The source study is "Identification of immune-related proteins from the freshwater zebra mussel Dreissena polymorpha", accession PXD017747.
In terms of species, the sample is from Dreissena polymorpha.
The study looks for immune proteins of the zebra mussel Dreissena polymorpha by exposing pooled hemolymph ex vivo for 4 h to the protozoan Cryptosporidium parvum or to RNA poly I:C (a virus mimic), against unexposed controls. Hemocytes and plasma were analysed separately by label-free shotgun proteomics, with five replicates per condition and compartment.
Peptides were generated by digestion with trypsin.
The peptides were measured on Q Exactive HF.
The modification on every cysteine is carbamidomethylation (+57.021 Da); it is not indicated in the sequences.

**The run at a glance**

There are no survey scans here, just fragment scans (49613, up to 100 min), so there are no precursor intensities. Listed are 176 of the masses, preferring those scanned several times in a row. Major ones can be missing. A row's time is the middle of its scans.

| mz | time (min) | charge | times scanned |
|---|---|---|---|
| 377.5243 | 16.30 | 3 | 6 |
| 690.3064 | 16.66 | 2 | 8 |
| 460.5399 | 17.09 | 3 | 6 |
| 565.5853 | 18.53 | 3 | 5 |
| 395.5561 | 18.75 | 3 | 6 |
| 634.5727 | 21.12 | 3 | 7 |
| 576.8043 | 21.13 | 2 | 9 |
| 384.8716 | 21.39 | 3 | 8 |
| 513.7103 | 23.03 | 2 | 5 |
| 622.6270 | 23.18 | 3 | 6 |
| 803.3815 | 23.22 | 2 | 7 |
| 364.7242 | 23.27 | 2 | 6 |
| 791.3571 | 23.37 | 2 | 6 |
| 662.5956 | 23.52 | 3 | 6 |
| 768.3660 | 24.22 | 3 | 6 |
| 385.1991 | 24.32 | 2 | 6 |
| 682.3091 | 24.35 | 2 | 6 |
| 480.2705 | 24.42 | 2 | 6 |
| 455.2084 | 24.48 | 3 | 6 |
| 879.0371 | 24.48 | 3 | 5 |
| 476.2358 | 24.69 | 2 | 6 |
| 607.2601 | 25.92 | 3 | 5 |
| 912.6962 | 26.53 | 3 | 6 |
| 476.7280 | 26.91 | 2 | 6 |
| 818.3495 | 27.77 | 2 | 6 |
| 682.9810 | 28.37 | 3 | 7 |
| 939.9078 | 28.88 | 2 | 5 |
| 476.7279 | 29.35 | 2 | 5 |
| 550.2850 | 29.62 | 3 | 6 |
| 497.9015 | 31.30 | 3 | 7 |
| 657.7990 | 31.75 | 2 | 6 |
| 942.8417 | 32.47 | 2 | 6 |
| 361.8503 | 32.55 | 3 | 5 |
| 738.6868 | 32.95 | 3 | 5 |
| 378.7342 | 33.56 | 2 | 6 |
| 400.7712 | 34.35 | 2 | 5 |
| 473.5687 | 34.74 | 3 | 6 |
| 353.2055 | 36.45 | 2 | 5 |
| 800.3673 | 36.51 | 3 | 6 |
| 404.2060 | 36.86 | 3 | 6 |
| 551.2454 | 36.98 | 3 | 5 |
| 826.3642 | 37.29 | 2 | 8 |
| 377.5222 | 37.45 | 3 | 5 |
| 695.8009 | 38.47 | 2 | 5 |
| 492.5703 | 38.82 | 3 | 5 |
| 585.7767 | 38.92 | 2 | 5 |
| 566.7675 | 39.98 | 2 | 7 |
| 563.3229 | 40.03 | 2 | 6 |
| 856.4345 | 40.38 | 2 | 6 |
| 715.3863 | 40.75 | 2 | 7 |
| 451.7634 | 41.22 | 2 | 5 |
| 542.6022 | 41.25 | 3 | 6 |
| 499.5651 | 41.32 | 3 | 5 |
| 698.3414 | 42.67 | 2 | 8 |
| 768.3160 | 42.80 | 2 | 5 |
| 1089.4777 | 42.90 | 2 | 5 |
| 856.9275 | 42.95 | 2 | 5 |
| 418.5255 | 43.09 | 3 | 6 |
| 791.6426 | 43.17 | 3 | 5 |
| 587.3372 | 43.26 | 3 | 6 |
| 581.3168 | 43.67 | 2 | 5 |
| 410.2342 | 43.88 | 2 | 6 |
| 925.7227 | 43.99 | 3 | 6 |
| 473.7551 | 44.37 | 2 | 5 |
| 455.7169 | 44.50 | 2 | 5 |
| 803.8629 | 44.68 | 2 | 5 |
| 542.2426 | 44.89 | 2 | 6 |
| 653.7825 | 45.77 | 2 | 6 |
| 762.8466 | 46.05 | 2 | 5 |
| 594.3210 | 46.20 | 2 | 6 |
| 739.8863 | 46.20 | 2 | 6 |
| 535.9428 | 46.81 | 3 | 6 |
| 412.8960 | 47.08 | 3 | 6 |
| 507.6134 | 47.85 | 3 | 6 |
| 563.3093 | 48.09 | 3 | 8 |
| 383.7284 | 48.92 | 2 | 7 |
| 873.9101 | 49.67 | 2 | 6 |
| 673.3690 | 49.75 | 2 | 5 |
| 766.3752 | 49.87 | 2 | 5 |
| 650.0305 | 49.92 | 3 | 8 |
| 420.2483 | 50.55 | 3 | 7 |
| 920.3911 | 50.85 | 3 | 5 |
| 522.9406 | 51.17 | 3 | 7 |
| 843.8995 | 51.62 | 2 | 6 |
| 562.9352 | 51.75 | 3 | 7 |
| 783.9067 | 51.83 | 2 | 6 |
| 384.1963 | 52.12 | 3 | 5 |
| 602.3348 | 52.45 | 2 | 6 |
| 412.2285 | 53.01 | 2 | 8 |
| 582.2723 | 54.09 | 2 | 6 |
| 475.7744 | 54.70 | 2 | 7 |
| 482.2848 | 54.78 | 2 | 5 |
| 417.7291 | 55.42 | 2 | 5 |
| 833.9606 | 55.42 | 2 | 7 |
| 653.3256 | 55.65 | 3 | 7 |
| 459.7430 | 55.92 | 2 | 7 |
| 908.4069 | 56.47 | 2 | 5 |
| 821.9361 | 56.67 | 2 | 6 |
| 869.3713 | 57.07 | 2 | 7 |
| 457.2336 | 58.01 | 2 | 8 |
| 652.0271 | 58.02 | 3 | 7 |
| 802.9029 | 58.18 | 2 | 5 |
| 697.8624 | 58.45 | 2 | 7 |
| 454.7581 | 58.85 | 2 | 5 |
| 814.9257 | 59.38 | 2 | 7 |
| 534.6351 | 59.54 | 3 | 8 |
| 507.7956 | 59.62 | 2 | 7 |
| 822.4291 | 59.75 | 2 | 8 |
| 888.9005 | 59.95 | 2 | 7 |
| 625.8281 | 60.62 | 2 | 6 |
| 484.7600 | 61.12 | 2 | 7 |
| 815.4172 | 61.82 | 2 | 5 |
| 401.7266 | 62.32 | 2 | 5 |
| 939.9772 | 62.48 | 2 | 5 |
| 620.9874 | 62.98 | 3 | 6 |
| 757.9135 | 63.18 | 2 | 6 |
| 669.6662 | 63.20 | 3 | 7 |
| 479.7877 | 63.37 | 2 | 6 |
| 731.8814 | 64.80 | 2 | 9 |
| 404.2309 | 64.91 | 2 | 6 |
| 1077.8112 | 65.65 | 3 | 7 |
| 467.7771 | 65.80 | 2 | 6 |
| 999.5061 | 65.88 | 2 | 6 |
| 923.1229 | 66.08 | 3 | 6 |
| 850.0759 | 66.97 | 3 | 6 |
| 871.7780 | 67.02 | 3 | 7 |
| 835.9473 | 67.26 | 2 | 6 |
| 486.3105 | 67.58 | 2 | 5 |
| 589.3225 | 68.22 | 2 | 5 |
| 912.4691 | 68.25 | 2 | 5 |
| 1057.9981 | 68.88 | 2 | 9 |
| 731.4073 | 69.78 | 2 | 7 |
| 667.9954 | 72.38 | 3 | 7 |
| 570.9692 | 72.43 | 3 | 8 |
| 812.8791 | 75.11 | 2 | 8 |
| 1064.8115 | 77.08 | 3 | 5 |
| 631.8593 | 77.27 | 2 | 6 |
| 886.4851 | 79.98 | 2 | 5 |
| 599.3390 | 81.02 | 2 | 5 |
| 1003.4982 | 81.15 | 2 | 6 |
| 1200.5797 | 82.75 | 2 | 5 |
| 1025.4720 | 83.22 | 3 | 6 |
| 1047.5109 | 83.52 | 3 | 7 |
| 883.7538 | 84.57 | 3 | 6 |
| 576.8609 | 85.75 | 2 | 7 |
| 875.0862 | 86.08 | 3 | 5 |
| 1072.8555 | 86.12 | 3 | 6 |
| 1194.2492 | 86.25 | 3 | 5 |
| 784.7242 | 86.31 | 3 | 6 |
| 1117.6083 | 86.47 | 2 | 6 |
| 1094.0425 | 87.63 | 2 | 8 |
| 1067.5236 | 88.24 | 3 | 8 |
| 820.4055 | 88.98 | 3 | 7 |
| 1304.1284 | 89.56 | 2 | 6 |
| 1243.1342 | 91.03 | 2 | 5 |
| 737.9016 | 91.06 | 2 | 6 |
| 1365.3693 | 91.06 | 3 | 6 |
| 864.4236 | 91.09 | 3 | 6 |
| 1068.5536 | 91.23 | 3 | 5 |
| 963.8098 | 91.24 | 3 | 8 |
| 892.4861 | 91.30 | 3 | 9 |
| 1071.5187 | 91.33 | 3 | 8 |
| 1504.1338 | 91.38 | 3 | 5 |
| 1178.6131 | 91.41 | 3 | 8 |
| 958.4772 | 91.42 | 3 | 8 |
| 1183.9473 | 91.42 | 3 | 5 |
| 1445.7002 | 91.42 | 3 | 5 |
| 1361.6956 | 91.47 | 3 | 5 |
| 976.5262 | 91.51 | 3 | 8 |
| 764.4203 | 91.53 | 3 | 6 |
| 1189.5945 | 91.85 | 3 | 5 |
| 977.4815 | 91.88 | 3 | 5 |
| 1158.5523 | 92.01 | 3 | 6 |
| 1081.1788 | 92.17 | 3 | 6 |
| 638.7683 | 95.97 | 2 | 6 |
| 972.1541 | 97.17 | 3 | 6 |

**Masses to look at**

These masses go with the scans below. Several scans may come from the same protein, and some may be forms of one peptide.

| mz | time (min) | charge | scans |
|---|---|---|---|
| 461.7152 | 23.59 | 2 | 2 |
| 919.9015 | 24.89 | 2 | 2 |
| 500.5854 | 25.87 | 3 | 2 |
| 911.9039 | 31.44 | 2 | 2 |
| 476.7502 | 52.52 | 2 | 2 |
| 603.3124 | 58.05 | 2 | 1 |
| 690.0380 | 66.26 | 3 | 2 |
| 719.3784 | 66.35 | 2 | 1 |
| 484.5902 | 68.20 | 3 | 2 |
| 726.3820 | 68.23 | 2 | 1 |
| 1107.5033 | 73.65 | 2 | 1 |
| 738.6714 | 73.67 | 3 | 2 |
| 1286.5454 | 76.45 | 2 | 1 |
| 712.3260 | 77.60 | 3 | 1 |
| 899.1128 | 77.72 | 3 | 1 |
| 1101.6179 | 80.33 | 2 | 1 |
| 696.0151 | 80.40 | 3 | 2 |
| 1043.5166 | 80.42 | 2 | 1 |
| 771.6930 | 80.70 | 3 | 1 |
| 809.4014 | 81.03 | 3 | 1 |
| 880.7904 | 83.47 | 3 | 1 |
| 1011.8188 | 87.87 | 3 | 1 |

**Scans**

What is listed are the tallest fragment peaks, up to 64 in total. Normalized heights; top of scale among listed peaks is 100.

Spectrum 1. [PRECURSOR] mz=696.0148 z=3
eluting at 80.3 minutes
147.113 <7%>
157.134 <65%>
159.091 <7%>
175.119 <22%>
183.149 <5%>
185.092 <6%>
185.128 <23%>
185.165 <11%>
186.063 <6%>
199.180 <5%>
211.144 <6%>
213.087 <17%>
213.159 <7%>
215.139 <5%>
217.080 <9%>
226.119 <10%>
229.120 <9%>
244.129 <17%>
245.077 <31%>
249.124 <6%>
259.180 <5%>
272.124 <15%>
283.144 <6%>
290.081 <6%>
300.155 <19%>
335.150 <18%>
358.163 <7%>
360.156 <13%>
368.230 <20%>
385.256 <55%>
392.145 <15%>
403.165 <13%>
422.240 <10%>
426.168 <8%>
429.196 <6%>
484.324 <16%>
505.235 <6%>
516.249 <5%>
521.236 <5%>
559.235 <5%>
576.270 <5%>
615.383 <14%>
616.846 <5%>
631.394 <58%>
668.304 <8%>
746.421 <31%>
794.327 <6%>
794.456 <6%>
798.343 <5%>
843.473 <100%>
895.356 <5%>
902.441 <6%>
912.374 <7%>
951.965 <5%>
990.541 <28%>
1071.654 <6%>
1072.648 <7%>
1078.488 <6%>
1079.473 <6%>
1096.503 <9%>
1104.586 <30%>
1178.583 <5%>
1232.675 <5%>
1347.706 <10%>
Annotated peaks: {"175.119": "y1+", "385.256": "y3+", "484.324": "y4+", "631.394": "y5+", "746.421": "y6+", "843.473": "y7+", "422.240": "y7++", "990.541": "y8+", "1104.586": "y9+", "1232.675": "y10+", "616.846": "y10++", "1347.706": "y11+", "185.128": "b2+", "300.155": "b3+", "429.196": "b4+", "576.270": "b5+", "1096.503": "b9+", "368.230": "y3-NH3+", "1078.488": "b9-H2O+", "1079.473": "b9-NH3+", "157.134": "a2+", "183.149": "int. PL-CO", "185.092": "int. PD-CO", "211.144": "int. PL", "213.087": "int. PD", "217.080": "int. DE-CO", "229.120": "int. LD", "244.129": "int. DK", "245.077": "int. DE", "358.163": "int. LDE", "360.156": "int. FPD", "392.145": "int. DEF", "426.168": "int. FYD", "521.236": "int. YDKN"}
ID: ALDEFYDKNFPDFVPLR 99%
From: H(+)-transporting two-sector ATPase (DPMN_076051, A0A9D3YIE1)

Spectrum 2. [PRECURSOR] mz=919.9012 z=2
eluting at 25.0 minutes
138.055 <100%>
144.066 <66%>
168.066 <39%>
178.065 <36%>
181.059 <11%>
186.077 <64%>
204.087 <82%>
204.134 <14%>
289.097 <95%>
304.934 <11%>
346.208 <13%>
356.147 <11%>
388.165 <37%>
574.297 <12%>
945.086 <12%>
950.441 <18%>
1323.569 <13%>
Annotated peaks: {"204.134": "y2+", "346.208": "y4+", "574.297": "y6+", "950.441": "y9+", "1323.569": "y12+", "289.097": "b2+", "388.165": "b3+"}
ID: CQVQNCVTM[Oxidation]QNNAAGK 90%
From: Sushi domain-containing protein (DPMN_100300, A0A9D4LH93)

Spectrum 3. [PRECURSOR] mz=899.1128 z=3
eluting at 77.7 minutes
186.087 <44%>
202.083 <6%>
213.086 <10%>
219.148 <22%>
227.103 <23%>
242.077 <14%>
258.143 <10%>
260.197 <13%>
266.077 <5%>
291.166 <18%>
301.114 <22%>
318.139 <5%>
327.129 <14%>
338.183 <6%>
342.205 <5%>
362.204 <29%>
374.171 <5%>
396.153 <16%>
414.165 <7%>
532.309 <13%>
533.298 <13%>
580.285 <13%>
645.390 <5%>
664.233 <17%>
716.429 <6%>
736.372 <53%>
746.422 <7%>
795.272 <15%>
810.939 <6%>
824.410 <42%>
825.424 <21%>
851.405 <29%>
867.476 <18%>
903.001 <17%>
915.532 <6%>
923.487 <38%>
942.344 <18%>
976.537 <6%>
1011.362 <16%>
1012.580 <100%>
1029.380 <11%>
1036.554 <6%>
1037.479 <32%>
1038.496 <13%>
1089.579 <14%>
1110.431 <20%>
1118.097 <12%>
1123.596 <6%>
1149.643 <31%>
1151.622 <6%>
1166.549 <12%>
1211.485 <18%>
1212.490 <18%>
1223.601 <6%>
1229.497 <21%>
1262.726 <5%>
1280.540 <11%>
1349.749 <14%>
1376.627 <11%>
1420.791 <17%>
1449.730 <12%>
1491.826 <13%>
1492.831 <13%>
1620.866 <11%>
Annotated peaks: {"291.166": "y3+", "362.204": "y4+", "532.309": "y6+", "645.390": "y7+", "716.429": "y8+", "915.532": "y10+", "1012.580": "y11+", "1149.643": "y12+", "1262.726": "y13+", "1349.749": "y14+", "1420.791": "y15+", "1491.826": "y16+", "746.422": "y16++", "1620.866": "y17+", "810.939": "y17++", "867.476": "y18++", "903.001": "y19++", "976.537": "y20++", "1089.579": "y22++", "1118.097": "y23++", "186.087": "b2+", "301.114": "b3+", "258.143": "y6-NH3++", "338.183": "int. SLH", "374.171": "int. PEF", "1492.831": "y16+ 13C"}
ID: NADCGPEFALEAASLHPAQALGIAGSK 99%
From: N-acetylglucosamine-6-phosphate deacetylase (DPMN_116728, A0A9D4KNJ3)

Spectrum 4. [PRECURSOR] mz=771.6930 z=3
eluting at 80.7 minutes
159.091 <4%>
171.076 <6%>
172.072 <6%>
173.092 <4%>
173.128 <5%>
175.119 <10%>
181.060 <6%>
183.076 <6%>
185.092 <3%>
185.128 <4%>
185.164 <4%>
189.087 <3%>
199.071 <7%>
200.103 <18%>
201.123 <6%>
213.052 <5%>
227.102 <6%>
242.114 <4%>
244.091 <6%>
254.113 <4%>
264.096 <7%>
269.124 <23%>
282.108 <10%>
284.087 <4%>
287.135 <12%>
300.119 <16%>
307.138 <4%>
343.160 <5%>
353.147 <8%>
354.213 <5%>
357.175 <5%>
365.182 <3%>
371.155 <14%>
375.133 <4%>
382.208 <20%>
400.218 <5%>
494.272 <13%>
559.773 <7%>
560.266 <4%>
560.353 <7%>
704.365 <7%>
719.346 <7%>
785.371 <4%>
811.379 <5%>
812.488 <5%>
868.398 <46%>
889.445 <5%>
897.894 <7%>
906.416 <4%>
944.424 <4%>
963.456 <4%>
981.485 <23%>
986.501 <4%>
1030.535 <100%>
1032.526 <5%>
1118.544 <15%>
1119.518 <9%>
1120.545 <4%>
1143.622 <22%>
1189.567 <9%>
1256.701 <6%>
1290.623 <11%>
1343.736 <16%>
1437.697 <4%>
Annotated peaks: {"175.119": "y1+", "494.272": "y4+", "811.379": "y7+", "868.398": "y8+", "981.485": "y9+", "1118.544": "y10+", "559.773": "y10++", "1189.567": "y11+", "1290.623": "y12+", "1437.697": "y13+", "719.346": "y13++", "906.416": "y16++", "963.456": "y9-H2O+", "897.894": "y16-NH3++", "199.071": "b2-H2O+", "300.119": "b3-H2O+", "371.155": "b4-H2O+", "189.087": "a2+", "357.175": "int. LQD", "375.133": "int. QDM"}
ID: ESTALQDMFTAHIGAMDTFAR 99%
From: Xylose isomerase (DPMN_174955, A0A9D4E6C1)

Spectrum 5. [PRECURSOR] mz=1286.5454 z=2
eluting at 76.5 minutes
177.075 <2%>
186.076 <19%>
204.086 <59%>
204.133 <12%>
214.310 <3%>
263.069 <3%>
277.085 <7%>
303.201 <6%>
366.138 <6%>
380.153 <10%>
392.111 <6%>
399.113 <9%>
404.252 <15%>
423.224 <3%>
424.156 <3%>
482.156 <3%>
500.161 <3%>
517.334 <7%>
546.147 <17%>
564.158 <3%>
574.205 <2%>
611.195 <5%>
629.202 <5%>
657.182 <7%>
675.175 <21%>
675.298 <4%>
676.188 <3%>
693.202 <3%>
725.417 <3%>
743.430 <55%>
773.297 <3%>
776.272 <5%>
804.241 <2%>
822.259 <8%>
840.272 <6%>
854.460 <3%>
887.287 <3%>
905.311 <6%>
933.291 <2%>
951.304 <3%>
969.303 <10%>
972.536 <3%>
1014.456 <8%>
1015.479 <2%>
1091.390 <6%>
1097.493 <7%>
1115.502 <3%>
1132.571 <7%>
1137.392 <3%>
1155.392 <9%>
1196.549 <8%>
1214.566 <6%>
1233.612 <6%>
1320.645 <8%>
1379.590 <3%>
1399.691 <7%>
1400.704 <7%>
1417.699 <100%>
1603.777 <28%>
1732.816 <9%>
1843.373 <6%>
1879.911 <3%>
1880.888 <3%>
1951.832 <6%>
Annotated peaks: {"204.133": "y2+", "303.201": "y3+", "404.252": "y4+", "517.334": "y5+", "743.430": "y7+", "972.536": "y9+", "1132.571": "y10+", "1233.612": "y11+", "1320.645": "y12+", "1417.699": "y13+", "1603.777": "y14+", "1732.816": "y15+", "564.158": "b5+", "693.202": "b6+", "840.272": "b7+", "969.303": "b8+", "1155.392": "b9+", "725.417": "y7-H2O+", "854.460": "y8-NH3+", "1399.691": "y13-H2O+", "399.113": "b4-H2O+", "500.161": "b5-CH4SO+", "546.147": "b5-H2O+", "629.202": "b6-CH4SO+", "776.272": "b7-CH4SO+", "822.259": "b7-H2O+", "905.311": "b8-CH4SO+", "951.304": "b8-H2O+", "1091.390": "b9-CH4SO+", "1137.392": "b9-H2O+", "263.069": "int. DM[Oxidation]", "277.085": "int. M[Oxidation]E", "392.111": "int. DM[Oxidation]E", "424.156": "int. M[Oxidation]EF", "1400.704": "y13-H2O+ 13C"}
ID: EGDDM[Oxidation]EFEWPSTCTQPELTVGK 99%
From: Uncharacterized protein (DPMN_128618, A0A9D4H3H2)

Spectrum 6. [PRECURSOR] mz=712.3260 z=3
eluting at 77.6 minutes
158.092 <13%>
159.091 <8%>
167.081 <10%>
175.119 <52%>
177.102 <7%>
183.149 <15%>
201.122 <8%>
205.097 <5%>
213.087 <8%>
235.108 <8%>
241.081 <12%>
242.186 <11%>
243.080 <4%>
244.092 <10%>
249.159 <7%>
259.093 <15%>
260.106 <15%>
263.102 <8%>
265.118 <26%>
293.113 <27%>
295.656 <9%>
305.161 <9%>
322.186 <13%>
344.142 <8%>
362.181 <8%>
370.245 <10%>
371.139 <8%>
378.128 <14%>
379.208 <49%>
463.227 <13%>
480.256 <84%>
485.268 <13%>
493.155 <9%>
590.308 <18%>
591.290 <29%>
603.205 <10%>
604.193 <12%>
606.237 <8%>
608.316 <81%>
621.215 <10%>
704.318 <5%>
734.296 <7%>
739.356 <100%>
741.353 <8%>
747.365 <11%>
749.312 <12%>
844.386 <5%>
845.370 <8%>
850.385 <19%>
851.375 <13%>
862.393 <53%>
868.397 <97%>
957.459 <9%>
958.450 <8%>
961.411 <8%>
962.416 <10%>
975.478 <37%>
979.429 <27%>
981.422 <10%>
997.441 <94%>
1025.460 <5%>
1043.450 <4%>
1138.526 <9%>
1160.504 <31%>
Annotated peaks: {"175.119": "y1+", "322.186": "y2+", "379.208": "y3+", "480.256": "y4+", "608.316": "y5+", "739.356": "y6+", "868.397": "y7+", "997.441": "y8+", "1160.504": "y9+", "242.186": "b2+", "370.245": "b3+", "485.268": "b4+", "747.365": "b6+", "862.393": "b7+", "975.478": "b8+", "158.092": "y1-NH3+", "305.161": "y2-NH3+", "362.181": "y3-NH3+", "463.227": "y4-NH3+", "590.308": "y5-H2O+", "591.290": "y5-NH3+", "295.656": "y5-H2O++", "850.385": "y7-H2O+", "851.375": "y7-NH3+", "979.429": "y8-H2O+", "844.386": "b7-H2O+", "845.370": "b7-NH3+", "957.459": "b8-H2O+", "958.450": "b8-NH3+", "177.102": "int. GF-CO", "205.097": "int. GF", "235.108": "int. DF-CO", "241.081": "int. EE-H2O", "244.092": "int. QD", "259.093": "int. EE", "260.106": "int. MQ", "263.102": "int. DF", "265.118": "int. YE-CO", "293.113": "int. YE", "344.142": "int. DDL", "378.128": "int. DFD", "493.155": "int. DFDD"}
ID: IKQDFDDLYEEMQTGFR 90%
From: H(+)-transporting two-sector ATPase (DPMN_076051, A0A9D3YIE1)

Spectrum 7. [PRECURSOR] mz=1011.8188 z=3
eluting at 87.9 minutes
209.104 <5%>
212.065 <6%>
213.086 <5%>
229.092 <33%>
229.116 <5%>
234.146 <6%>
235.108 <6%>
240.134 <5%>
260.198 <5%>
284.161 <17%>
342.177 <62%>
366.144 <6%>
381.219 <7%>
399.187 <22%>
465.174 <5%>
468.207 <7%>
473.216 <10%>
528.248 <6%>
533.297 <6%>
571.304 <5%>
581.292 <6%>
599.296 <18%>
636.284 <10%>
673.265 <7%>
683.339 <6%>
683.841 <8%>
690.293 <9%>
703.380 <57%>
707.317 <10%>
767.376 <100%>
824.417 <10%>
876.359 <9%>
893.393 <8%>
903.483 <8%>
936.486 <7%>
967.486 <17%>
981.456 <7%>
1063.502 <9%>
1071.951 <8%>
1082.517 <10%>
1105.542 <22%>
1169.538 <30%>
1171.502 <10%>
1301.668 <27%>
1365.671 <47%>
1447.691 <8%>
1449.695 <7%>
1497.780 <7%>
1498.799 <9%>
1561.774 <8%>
Annotated peaks: {"234.146": "y2+", "381.219": "y3+", "528.248": "y4+", "599.296": "y5+", "767.376": "y7+", "967.486": "y9+", "1082.517": "y10+", "1169.538": "y11+", "1365.671": "y13+", "683.339": "y13++", "1561.774": "y15+", "229.092": "b2+", "342.177": "b3+", "473.216": "b4+", "636.284": "b5+", "707.317": "b6+", "893.393": "b7+", "1171.502": "b9+", "703.380": "y7-CH4SO+", "1301.668": "y13-CH4SO+", "1447.691": "y14-NH3+", "212.065": "b2-NH3+", "690.293": "b6-NH3+", "876.359": "b7-NH3+", "229.116": "int. DL", "235.108": "int. YA", "240.134": "int. PAA", "284.161": "int. PVS", "399.187": "int. PVSD", "465.174": "int. WYD", "683.841": "y13++ 13C"}
ID: NNLMYAWYDLSTPVPVSDSLPAAM[Oxidation]FSK 99%
From: Sushi domain-containing protein (DPMN_100300, A0A9D4LH93)

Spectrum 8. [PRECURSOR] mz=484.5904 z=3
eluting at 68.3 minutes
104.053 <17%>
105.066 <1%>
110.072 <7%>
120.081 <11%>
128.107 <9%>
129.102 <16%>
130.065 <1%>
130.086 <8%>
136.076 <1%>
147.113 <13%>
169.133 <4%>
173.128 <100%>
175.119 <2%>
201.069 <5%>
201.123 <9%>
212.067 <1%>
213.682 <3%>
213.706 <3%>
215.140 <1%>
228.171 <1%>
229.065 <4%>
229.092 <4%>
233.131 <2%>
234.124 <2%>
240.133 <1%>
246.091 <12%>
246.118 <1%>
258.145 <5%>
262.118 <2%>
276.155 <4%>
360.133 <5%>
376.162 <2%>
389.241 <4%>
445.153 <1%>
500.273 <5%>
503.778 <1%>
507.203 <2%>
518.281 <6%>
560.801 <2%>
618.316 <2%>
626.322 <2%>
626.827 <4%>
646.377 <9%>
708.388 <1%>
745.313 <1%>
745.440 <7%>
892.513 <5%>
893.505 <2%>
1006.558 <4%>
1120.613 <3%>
Annotated peaks: no ion series assigned
ID: no peptide assigned

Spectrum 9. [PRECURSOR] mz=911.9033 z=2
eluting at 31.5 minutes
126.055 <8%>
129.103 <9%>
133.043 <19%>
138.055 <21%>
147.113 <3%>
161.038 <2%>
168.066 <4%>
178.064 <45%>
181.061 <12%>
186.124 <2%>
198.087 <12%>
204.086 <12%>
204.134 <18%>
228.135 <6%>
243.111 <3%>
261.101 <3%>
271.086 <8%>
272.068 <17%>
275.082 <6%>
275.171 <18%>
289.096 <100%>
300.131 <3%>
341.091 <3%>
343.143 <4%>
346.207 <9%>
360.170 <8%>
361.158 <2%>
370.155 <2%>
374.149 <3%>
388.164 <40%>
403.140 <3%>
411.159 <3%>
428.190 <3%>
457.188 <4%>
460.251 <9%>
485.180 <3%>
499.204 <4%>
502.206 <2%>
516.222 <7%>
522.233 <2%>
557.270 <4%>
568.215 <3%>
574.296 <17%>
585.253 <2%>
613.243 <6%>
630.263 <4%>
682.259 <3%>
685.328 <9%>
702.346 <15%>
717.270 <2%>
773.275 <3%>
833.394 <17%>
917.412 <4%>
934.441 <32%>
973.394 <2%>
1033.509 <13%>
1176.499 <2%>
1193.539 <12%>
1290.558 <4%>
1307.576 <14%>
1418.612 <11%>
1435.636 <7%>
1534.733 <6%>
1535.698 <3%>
Against scan 2, the neutral mass is about 16.00 Da lighter. Shared peaks include that scan's b2+, b3+, y2+, y4+ and y6+. Shifted by that mass: that scan's y9+ to 934.441, y12+ to 1307.576.
Annotated peaks: {"147.113": "y1+", "204.134": "y2+", "275.171": "y3+", "346.207": "y4+", "460.251": "y5+", "574.296": "y6+", "702.346": "y7+", "833.394": "y8+", "934.441": "y9+", "1033.509": "y10+", "1193.539": "y11+", "1307.576": "y12+", "1435.636": "y13+", "289.096": "b2+", "388.164": "b3+", "516.222": "b4+", "630.263": "b5+", "129.103": "y1-H2O+", "186.124": "y2-H2O+", "557.270": "y6-NH3+", "685.328": "y7-NH3+", "917.412": "y9-NH3+", "1176.499": "y11-NH3+", "1290.558": "y12-NH3+", "1418.612": "y13-NH3+", "271.086": "b2-H2O+", "272.068": "b2-NH3+", "370.155": "b3-H2O+", "613.243": "b5-NH3+", "773.275": "b6-NH3+", "973.394": "b8-NH3+", "133.043": "a1+", "261.101": "a2+", "360.170": "a3+", "228.135": "int. QV", "243.111": "int. QN", "275.082": "int. NC", "300.131": "int. NNA", "374.149": "int. NCV", "403.140": "int. QNC", "428.190": "int. QNNA", "502.206": "int. VQNC"}
ID: CQVQNCVTMQNNAAGK 99%
From: Sushi domain-containing protein (DPMN_100300, A0A9D4LH93)

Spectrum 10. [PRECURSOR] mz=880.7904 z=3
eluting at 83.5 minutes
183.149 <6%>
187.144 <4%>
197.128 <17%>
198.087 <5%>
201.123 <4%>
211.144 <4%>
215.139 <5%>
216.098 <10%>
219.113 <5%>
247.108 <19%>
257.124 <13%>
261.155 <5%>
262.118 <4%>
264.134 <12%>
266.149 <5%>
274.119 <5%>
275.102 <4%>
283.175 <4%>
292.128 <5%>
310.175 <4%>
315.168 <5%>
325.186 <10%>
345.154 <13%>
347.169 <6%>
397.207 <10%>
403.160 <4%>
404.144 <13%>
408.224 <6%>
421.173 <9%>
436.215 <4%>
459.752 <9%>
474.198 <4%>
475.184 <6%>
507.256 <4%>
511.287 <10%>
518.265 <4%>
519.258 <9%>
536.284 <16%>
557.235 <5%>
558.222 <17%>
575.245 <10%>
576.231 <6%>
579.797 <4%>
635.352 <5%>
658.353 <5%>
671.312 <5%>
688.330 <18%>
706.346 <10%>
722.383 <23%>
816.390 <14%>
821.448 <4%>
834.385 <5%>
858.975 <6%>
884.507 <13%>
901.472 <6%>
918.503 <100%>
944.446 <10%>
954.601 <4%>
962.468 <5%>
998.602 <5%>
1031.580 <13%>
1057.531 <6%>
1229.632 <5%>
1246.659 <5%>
Annotated peaks: {"261.155": "y2+", "408.224": "y3+", "536.284": "y4+", "635.352": "y5+", "722.383": "y6+", "821.448": "y7+", "918.503": "y8+", "459.752": "y8++", "1031.580": "y9+", "1246.659": "y11+", "292.128": "b2+", "421.173": "b3+", "706.346": "b6+", "834.385": "b7+", "962.468": "b8+", "519.258": "y4-NH3+", "901.472": "y8-NH3+", "274.119": "b2-H2O+", "275.102": "b2-NH3+", "403.160": "b3-H2O+", "404.144": "b3-NH3+", "474.198": "b4-H2O+", "475.184": "b4-NH3+", "575.245": "b5-H2O+", "576.231": "b5-NH3+", "688.330": "b6-H2O+", "816.390": "b7-H2O+", "944.446": "b8-H2O+", "1057.531": "b9-H2O+", "1229.632": "b11-H2O+", "264.134": "a2+", "183.149": "int. LP-CO", "187.144": "int. TI-CO", "197.128": "int. PV", "198.087": "int. NT-H2O", "211.144": "int. LP", "215.139": "int. TI", "216.098": "int. NT", "219.113": "int. AF", "257.124": "int. QQ", "262.118": "int. FN", "315.168": "int. SVQ", "511.287": "int. PVSVQ", "658.353": "int. PVSVQF"}
ID: QYEATIQQITAFNTLPVSVQFNK 99%
From: Sushi domain-containing protein (DPMN_100300, A0A9D4LH93)

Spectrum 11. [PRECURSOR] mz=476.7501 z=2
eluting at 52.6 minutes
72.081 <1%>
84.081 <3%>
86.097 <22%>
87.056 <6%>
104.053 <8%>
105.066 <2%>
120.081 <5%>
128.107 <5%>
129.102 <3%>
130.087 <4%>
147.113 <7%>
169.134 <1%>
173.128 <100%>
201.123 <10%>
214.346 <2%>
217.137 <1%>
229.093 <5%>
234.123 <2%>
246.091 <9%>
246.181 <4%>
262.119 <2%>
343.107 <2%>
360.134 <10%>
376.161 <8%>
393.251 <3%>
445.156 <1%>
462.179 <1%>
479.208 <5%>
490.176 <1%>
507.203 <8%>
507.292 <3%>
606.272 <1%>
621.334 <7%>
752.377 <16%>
Annotated peaks: {"147.113": "y1+", "246.181": "y2+", "393.251": "y3+", "507.292": "y4+", "621.334": "y5+", "752.377": "y6+", "201.123": "b2+", "129.102": "y1-H2O+", "130.087": "y1-NH3+", "173.128": "a2+", "229.093": "int. NN", "234.123": "int. NF-CO", "246.091": "int. MN", "262.119": "int. NF", "360.134": "int. MNN", "376.161": "int. NNF", "507.203": "int. MNNF", "72.081": "immonium V", "84.081": "immonium K-NH3", "86.097": "immonium L/I", "87.056": "immonium N", "104.053": "immonium M", "120.081": "immonium F"}
ID: SIMNNFVK 99%
From: Uncharacterized protein (DPMN_128618, A0A9D4H3H2)

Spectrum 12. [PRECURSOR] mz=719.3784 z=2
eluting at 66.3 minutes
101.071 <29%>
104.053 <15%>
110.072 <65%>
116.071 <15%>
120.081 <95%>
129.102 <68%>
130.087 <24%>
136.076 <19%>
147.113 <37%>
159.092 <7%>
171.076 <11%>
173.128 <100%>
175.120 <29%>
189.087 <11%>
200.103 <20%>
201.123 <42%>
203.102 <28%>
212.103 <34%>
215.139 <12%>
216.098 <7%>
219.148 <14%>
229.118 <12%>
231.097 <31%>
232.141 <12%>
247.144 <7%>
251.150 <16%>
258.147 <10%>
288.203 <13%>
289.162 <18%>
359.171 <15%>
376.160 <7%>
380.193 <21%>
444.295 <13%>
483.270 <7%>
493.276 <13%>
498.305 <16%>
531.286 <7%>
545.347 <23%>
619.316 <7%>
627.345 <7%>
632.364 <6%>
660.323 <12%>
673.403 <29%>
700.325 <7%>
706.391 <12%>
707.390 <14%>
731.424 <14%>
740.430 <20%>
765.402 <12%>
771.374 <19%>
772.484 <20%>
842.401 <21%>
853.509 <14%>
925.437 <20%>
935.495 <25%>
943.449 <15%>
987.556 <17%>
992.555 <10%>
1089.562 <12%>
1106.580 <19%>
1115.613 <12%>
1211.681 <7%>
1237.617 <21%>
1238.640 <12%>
Against scan 11, this peptide measures about 485.26 Da heavier. The peaks in common include scan 11's b2+ and y1+. Moved by the same mass: scan 11's y2+ to 731.424 (y6+ here), y4+ to 992.555 (y8+ here), y5+ to 1106.580 (y9+ here), y6+ to 1237.617 (y10+ here).
Annotated peaks: {"147.113": "y1+", "632.364": "y5+", "731.424": "y6+", "992.555": "y8+", "1106.580": "y9+", "1237.617": "y10+", "619.316": "y10++", "201.123": "b2+", "129.102": "y1-H2O+", "130.087": "y1-NH3+", "258.147": "y2-H2O+", "1089.562": "y9-NH3+", "173.128": "a2+", "376.160": "int. NNF", "104.053": "immonium M", "120.081": "immonium F"}
ID: SIMNNFVKDLEK 90%
From: Uncharacterized protein (DPMN_128618, A0A9D4H3H2)

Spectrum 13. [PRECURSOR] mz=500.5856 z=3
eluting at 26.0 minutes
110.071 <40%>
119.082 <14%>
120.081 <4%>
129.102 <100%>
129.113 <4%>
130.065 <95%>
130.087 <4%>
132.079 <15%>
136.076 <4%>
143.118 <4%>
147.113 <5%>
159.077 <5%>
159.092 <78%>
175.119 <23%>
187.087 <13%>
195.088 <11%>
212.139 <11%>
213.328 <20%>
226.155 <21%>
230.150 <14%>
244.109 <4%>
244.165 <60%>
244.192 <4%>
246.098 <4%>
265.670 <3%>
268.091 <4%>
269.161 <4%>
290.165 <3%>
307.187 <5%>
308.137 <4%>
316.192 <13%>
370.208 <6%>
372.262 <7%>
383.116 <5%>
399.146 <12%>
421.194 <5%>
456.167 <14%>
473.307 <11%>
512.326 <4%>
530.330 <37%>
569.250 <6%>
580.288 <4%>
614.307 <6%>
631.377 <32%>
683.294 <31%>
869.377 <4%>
Annotated peaks: {"147.113": "y1+", "244.165": "y2+", "372.262": "y3+", "473.307": "y4+", "530.330": "y5+", "265.670": "y5++", "631.377": "y6+", "316.192": "y6++", "399.146": "b3+", "456.167": "b4+", "569.250": "b5+", "683.294": "b7+", "869.377": "b8+", "129.102": "y1-H2O+", "130.087": "y1-NH3+", "226.155": "y2-H2O+", "307.187": "y6-H2O++", "159.077": "int. TG", "195.088": "int. HG", "212.139": "int. TK-H2O", "230.150": "int. TK", "244.109": "int. GW", "110.071": "immonium H", "159.092": "immonium W"}
ID: TCHGLGGWTGTKPK 99%
From: Sushi domain-containing protein (DPMN_100300, A0A9D4LH93)

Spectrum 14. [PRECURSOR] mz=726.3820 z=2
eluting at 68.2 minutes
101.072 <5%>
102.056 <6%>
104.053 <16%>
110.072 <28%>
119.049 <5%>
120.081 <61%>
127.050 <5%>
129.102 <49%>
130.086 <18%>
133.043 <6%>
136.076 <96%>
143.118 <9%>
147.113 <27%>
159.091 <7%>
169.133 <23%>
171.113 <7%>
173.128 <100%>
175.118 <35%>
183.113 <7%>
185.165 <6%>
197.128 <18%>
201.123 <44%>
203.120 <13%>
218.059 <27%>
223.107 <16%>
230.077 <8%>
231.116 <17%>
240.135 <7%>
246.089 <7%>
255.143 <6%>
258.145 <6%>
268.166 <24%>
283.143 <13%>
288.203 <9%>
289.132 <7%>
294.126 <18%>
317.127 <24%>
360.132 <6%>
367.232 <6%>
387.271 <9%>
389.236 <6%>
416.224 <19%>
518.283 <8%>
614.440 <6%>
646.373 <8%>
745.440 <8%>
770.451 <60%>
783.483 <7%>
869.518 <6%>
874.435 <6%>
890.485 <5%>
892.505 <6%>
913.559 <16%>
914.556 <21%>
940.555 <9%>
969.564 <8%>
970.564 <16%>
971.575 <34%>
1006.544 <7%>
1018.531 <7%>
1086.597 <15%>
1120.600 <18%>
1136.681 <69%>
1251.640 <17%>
Annotated peaks: no ion series assigned
ID: no confident match

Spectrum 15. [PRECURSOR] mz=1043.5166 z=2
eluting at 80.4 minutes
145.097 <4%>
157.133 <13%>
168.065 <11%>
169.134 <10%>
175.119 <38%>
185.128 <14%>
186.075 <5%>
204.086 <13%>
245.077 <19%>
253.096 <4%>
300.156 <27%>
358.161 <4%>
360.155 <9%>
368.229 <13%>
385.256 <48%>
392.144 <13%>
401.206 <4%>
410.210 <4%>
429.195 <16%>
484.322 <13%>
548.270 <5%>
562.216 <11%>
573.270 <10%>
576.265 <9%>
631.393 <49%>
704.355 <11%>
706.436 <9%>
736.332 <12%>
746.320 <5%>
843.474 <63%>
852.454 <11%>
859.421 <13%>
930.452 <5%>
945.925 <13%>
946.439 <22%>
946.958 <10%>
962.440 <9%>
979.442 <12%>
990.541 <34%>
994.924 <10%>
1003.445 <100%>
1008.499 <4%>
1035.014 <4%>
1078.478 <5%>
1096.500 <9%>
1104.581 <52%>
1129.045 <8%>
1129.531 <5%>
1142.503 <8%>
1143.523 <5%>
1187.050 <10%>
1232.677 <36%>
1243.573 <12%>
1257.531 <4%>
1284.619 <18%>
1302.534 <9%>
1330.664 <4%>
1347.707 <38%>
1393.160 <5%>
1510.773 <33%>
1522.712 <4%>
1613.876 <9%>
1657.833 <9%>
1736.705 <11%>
The same neutral mass as scan 1, at another charge and at about the same time. Shared peaks include that scan's y3+, y4+, y5+, y7+, y8+, y9+, y10+ and y11+.
Annotated peaks: {"175.119": "y1+", "385.256": "y3+", "484.322": "y4+", "631.393": "y5+", "843.474": "y7+", "990.541": "y8+", "1104.581": "y9+", "1232.677": "y10+", "1347.707": "y11+", "1510.773": "y12+", "1657.833": "y13+", "185.128": "b2+", "300.156": "b3+", "429.195": "b4+", "576.265": "b5+", "1096.500": "b9+", "1243.573": "b10+", "368.229": "y3-NH3+", "1330.664": "y11-NH3+", "1078.478": "b9-H2O+", "157.133": "a2+", "401.206": "a4+", "548.270": "a5+", "1035.014": "precursor-NH3++", "245.077": "int. DE", "358.161": "int. LDE", "360.155": "int. FPD", "392.144": "int. DEF"}
ID: ALDEFYDKNFPDFVPLR 99%
From: H(+)-transporting two-sector ATPase (DPMN_076051, A0A9D3YIE1)

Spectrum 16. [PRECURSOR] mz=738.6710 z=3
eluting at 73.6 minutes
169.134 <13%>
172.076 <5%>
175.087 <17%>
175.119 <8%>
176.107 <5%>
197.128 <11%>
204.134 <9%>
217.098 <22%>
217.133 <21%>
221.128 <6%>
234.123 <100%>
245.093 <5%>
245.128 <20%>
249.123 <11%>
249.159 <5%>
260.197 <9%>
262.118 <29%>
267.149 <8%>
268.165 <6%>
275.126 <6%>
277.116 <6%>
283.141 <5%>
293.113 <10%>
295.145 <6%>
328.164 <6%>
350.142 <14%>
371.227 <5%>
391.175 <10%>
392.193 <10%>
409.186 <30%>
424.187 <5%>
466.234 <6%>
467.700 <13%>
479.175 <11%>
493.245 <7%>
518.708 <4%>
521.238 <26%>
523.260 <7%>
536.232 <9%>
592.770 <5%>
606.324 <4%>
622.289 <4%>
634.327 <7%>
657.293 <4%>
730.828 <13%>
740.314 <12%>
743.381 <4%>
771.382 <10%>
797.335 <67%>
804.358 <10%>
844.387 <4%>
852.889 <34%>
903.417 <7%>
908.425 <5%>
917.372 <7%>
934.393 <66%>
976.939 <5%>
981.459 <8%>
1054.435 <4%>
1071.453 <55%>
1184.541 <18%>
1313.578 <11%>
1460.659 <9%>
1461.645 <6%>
Annotated peaks: {"175.119": "y1+", "523.260": "y5+", "740.314": "y7+", "797.335": "y8+", "934.393": "y9+", "467.700": "y9++", "1071.453": "y10+", "536.232": "y10++", "1184.541": "y11+", "592.770": "y11++", "1313.578": "y12+", "657.293": "y12++", "1460.659": "y13+", "730.828": "y13++", "804.358": "y14++", "852.889": "y15++", "903.417": "y16++", "262.118": "b2+", "409.186": "b3+", "976.939": "b17++", "392.193": "y3-NH3+", "917.372": "y9-NH3+", "1054.435": "y10-NH3+", "245.093": "b2-NH3+", "391.175": "b3-H2O+", "234.123": "a2+", "217.133": "int. PF-CO", "221.128": "int. FT-CO", "245.128": "int. PF", "249.123": "int. FT", "267.149": "int. FF-CO", "275.126": "int. HH", "277.116": "int. FE", "295.145": "int. FF", "424.187": "int. FFE", "493.245": "int. FFTP", "521.238": "int. PFFE", "634.327": "int. PFFEI", "771.382": "int. PFFEIH"}
ID: NFFTPFFEIHHGGCGGFSR 99%
From: Sushi domain-containing protein (DPMN_100300, A0A9D4LH93)

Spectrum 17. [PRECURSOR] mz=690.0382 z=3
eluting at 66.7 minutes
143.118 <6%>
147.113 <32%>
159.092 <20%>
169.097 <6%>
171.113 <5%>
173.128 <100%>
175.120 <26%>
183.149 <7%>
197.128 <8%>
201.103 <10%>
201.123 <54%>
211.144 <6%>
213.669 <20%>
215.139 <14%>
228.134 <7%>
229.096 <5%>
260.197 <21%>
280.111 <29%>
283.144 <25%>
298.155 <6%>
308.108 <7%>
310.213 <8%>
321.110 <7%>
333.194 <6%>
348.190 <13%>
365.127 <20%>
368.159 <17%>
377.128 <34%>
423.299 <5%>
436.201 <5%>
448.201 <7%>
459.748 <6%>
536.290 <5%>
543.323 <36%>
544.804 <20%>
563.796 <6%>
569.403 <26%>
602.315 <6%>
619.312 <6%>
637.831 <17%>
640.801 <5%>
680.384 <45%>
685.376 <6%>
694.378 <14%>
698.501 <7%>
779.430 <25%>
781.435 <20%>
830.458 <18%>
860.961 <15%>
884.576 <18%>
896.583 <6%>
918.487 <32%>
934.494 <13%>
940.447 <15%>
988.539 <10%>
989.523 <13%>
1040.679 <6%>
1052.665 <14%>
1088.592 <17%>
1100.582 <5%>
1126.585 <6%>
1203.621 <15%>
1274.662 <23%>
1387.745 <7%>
Annotated peaks: {"175.120": "y1+", "543.323": "y5+", "680.384": "y6+", "781.435": "y7+", "918.487": "y8+", "459.748": "y8++", "1088.592": "y10+", "544.804": "y10++", "1203.621": "y11+", "602.315": "y11++", "1274.662": "y12+", "637.831": "y12++", "1387.745": "y13+", "694.378": "y13++", "779.430": "y15++", "860.961": "y16++", "934.494": "y17++", "201.123": "b2+", "348.190": "b3+", "536.290": "y10-NH3++", "685.376": "y13-H2O++", "173.128": "a2+", "143.118": "int. GL-CO", "171.113": "int. GL", "368.159": "int. FYG"}
ID: TVFYGLIADGIHTHPSALR 99%
From: N-acetylglucosamine-6-phosphate deacetylase (DPMN_116728, A0A9D4KNJ3)

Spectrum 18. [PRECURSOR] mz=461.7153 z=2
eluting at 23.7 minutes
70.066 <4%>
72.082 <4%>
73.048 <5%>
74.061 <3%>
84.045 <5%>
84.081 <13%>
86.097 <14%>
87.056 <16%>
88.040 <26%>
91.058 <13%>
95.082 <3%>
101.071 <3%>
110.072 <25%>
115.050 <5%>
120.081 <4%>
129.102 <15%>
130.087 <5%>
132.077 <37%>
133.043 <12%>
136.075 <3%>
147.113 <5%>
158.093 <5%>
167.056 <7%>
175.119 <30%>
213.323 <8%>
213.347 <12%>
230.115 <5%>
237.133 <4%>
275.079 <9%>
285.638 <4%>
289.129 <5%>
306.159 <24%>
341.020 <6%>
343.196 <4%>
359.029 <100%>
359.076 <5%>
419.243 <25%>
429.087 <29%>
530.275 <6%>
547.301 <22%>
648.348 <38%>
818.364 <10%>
Annotated peaks: {"175.119": "y1+", "306.159": "y2+", "419.243": "y3+", "547.301": "y4+", "648.348": "y5+", "275.079": "b2+", "158.093": "y1-NH3+", "289.129": "y2-NH3+", "530.275": "y4-NH3+", "87.056": "a1+", "343.196": "int. TQI", "74.061": "immonium T", "84.045": "immonium Q-NH3", "86.097": "immonium L/I", "101.071": "immonium Q", "133.043": "immonium C(cam)"}
ID: NCTQIMR 99%
From: Xylose isomerase (DPMN_174955, A0A9D4E6C1)

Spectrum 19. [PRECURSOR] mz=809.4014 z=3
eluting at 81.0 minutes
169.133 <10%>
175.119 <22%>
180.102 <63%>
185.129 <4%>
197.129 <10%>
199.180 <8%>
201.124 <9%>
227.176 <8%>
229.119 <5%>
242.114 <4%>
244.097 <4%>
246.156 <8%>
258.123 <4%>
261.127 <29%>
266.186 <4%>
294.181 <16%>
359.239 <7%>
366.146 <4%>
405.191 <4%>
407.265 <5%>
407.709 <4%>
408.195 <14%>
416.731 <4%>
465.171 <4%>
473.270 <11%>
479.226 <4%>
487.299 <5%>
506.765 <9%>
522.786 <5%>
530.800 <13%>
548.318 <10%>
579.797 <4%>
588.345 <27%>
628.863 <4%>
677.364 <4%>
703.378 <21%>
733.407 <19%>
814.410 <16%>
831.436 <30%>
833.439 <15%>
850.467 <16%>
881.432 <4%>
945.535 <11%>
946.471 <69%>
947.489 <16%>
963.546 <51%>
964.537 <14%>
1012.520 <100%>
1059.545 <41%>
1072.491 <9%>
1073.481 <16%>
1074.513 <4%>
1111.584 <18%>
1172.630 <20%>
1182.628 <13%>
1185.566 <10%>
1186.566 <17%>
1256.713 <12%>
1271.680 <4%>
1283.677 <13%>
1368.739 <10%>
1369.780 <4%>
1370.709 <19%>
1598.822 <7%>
Annotated peaks: {"175.119": "y1+", "548.318": "y4+", "677.364": "y5+", "814.410": "y6+", "407.709": "y6++", "1012.520": "y8+", "506.765": "y8++", "1111.584": "y9+", "1182.628": "y10+", "1283.677": "y11+", "1370.709": "y12+", "1598.822": "y14+", "881.432": "y15++", "261.127": "b2+", "408.195": "b3+", "479.226": "b4+", "197.129": "b2-CH4SO+", "366.146": "int. M[Oxidation]FA", "405.191": "int. FAW"}
ID: LM[Oxidation]FAWYDLSTAVPTHEYLPR 99%
From: Sushi domain-containing protein (DPMN_100300, A0A9D4LH93)

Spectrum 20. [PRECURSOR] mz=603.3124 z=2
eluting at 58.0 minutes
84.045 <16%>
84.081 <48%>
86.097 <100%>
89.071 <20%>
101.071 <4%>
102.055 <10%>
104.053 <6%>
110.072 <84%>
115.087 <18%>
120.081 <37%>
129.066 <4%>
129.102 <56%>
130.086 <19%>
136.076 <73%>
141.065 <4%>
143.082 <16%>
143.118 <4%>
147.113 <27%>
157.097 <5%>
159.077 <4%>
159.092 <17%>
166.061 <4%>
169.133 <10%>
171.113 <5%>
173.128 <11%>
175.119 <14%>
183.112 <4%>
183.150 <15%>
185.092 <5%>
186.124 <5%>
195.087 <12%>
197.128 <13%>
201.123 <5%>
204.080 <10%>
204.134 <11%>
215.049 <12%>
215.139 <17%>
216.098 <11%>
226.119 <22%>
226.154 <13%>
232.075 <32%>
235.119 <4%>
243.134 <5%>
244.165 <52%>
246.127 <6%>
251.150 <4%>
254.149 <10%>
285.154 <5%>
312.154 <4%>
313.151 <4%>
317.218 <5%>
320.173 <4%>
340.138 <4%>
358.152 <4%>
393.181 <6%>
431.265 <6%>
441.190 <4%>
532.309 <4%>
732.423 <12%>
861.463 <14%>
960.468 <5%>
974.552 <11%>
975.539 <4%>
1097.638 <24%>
Annotated peaks: {"147.113": "y1+", "204.134": "y2+", "317.218": "y3+", "431.265": "y4+", "532.309": "y5+", "732.423": "y7+", "861.463": "y8+", "974.552": "y9+", "232.075": "b2+", "129.102": "y1-H2O+", "130.086": "y1-NH3+", "186.124": "y2-H2O+", "204.080": "a2+", "285.154": "int. NLG", "84.045": "immonium E-H2O", "84.081": "immonium K-NH3", "86.097": "immonium L/I", "102.055": "immonium E"}
ID: ACLESLTNLGK 99%
From: Uncharacterized protein (DPMN_029014, A0A9D4REV8)

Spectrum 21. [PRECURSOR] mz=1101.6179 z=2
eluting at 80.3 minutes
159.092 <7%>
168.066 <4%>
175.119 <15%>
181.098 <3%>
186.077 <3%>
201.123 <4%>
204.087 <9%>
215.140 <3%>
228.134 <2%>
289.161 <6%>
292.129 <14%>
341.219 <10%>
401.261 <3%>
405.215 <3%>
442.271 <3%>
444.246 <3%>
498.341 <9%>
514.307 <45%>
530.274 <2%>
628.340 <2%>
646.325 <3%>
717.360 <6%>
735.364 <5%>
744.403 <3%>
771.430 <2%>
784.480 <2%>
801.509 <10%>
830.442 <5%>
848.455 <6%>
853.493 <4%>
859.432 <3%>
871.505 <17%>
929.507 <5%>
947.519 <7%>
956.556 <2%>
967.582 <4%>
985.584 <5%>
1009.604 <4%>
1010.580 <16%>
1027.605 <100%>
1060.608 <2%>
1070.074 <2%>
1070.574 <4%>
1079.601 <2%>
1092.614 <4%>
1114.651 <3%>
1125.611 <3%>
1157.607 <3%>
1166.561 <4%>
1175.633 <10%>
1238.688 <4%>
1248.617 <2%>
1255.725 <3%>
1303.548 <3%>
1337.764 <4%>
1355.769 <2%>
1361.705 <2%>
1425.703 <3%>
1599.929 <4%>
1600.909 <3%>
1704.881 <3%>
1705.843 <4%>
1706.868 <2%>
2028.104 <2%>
Annotated peaks: {"175.119": "y1+", "498.341": "y4+", "801.509": "y6+", "1027.605": "y8+", "1255.725": "y10+", "292.129": "b2+", "405.215": "b3+", "735.364": "b7+", "848.455": "b8+", "947.519": "b9+", "1060.608": "b10+", "1175.633": "b11+", "1704.881": "b15+", "2028.104": "b18+", "784.480": "y6-NH3+", "1009.604": "y8-H2O+", "1010.580": "y8-NH3+", "1125.611": "y9-NH3+", "1238.688": "y10-NH3+", "1337.764": "y11-NH3+", "646.325": "b6-H2O+", "717.360": "b7-H2O+", "830.442": "b8-H2O+", "929.507": "b9-H2O+", "1157.607": "b11-H2O+", "1092.614": "precursor-H2O++", "215.140": "int. LT", "530.274": "int. PEFR"}
ID: YQLTGTALVIDPEFRPLLR 99%
From: Uncharacterized protein (DPMN_128618, A0A9D4H3H2)

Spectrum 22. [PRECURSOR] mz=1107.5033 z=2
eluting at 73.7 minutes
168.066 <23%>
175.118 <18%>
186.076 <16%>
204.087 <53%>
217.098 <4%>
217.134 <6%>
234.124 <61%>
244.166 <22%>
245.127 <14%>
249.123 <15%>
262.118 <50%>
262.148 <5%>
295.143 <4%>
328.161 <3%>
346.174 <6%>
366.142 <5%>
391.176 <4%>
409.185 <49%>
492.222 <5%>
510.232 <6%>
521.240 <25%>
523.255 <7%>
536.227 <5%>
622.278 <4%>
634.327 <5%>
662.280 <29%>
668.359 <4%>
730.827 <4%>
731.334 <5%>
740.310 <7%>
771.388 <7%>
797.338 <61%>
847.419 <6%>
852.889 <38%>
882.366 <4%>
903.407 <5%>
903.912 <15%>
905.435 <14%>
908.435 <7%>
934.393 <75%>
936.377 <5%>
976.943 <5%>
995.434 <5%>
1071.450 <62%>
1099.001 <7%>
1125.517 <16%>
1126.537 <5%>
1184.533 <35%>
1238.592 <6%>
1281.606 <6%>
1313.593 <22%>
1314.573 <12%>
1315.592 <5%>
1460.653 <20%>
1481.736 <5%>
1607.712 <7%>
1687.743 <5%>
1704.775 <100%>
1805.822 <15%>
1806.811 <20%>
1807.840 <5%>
Same neutral mass as scan 16, at another charge and at about the same time. Shared peaks include scan 16's y9+, y10+, y10++, y11+, y12+, y13+, y13++ and y15++.
Annotated peaks: {"175.118": "y1+", "262.148": "y2+", "523.255": "y5+", "740.310": "y7+", "797.338": "y8+", "934.393": "y9+", "1071.450": "y10+", "536.227": "y10++", "1184.533": "y11+", "1313.593": "y12+", "1460.653": "y13+", "730.827": "y13++", "1607.712": "y14+", "1704.775": "y15+", "852.889": "y15++", "1805.822": "y16+", "262.118": "b2+", "409.185": "b3+", "510.232": "b4+", "903.407": "b16++", "976.943": "b17++", "245.127": "y2-NH3+", "1687.743": "y15-NH3+", "391.176": "b3-H2O+", "492.222": "b4-H2O+", "1126.537": "b9-NH3+", "234.124": "a2+", "1099.001": "precursor-NH3++", "249.123": "int. FT", "295.143": "int. FF", "346.174": "int. FTP", "521.240": "int. PFFE", "634.327": "int. PFFEI", "731.334": "y13++ 13C", "1806.811": "y16+ 13C"}
ID: NFFTPFFEIHHGGCGGFSR 99%
From: Sushi domain-containing protein (DPMN_100300, A0A9D4LH93)

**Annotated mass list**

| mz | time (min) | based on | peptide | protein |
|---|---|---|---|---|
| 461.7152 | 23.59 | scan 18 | NCTQIMR | Xylose isomerase (A0A9D4E6C1) |
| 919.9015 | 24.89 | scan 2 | CQVQNCVTM[Oxidation]QNNAAGK | Sushi domain-containing protein (A0A9D4LH93) |
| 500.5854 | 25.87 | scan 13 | TCHGLGGWTGTKPK | Sushi domain-containing protein (A0A9D4LH93) |
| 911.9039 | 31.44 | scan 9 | CQVQNCVTMQNNAAGK | Sushi domain-containing protein (A0A9D4LH93) |
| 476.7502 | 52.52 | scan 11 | SIMNNFVK | Uncharacterized protein (A0A9D4H3H2) |
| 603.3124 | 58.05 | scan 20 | ACLESLTNLGK | Uncharacterized protein (A0A9D4REV8) |
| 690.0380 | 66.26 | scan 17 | TVFYGLIADGIHTHPSALR | N-acetylglucosamine-6-phosphate deacetylase (A0A9D4KNJ3) |
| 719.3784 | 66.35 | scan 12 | SIMNNFVKDLEK | Uncharacterized protein (A0A9D4H3H2) |
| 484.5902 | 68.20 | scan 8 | unknown | - |
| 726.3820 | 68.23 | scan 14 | unknown | - |
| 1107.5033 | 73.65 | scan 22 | NFFTPFFEIHHGGCGGFSR | Sushi domain-containing protein (A0A9D4LH93) |
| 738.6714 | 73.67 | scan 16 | NFFTPFFEIHHGGCGGFSR | Sushi domain-containing protein (A0A9D4LH93) |
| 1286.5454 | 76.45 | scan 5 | EGDDM[Oxidation]EFEWPSTCTQPELTVGK | Uncharacterized protein (A0A9D4H3H2) |
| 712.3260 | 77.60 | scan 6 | IKQDFDDLYEEMQTGFR | H(+)-transporting two-sector ATPase (A0A9D3YIE1) |
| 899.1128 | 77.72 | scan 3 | NADCGPEFALEAASLHPAQALGIAGSK | N-acetylglucosamine-6-phosphate deacetylase (A0A9D4KNJ3) |
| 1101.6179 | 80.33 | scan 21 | YQLTGTALVIDPEFRPLLR | Uncharacterized protein (A0A9D4H3H2) |
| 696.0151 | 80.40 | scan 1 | ALDEFYDKNFPDFVPLR | H(+)-transporting two-sector ATPase (A0A9D3YIE1) |
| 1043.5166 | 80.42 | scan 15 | ALDEFYDKNFPDFVPLR | H(+)-transporting two-sector ATPase (A0A9D3YIE1) |
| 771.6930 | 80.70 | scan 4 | ESTALQDMFTAHIGAMDTFAR | Xylose isomerase (A0A9D4E6C1) |
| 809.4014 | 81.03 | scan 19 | LM[Oxidation]FAWYDLSTAVPTHEYLPR | Sushi domain-containing protein (A0A9D4LH93) |
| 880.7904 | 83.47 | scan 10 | QYEATIQQITAFNTLPVSVQFNK | Sushi domain-containing protein (A0A9D4LH93) |
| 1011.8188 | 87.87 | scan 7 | NNLMYAWYDLSTPVPVSDSLPAAM[Oxidation]FSK | Sushi domain-containing protein (A0A9D4LH93) |

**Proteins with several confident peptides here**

- Scans 1, 6 and 15: 2 peptides of H(+)-transporting two-sector ATPase (DPMN_076051, A0A9D3YIE1). These scans cover residues 465-481 and 602-618 of its 622 residues.
- Scans 2, 7, 9, 10, 13, 16, 19 and 22: 6 peptides of Sushi domain-containing protein (DPMN_100300, A0A9D4LH93). These scans cover residues 193-231, 291-320, 383-405 and 478-504 of its 611 residues.
- Scans 3 and 17: 2 peptides of N-acetylglucosamine-6-phosphate deacetylase (DPMN_116728, A0A9D4KNJ3). These scans cover residues 256-274 and 340-366 of its 405 residues.
- Scans 4 and 18: 2 peptides of Xylose isomerase (DPMN_174955, A0A9D4E6C1). These scans cover residues 83-89 and 111-131 of its 202 residues.
- Scans 5, 11, 12 and 21: 4 peptides of Uncharacterized protein (DPMN_128618, A0A9D4H3H2). These scans cover residues 3-24 and 47-77 of its 83 residues.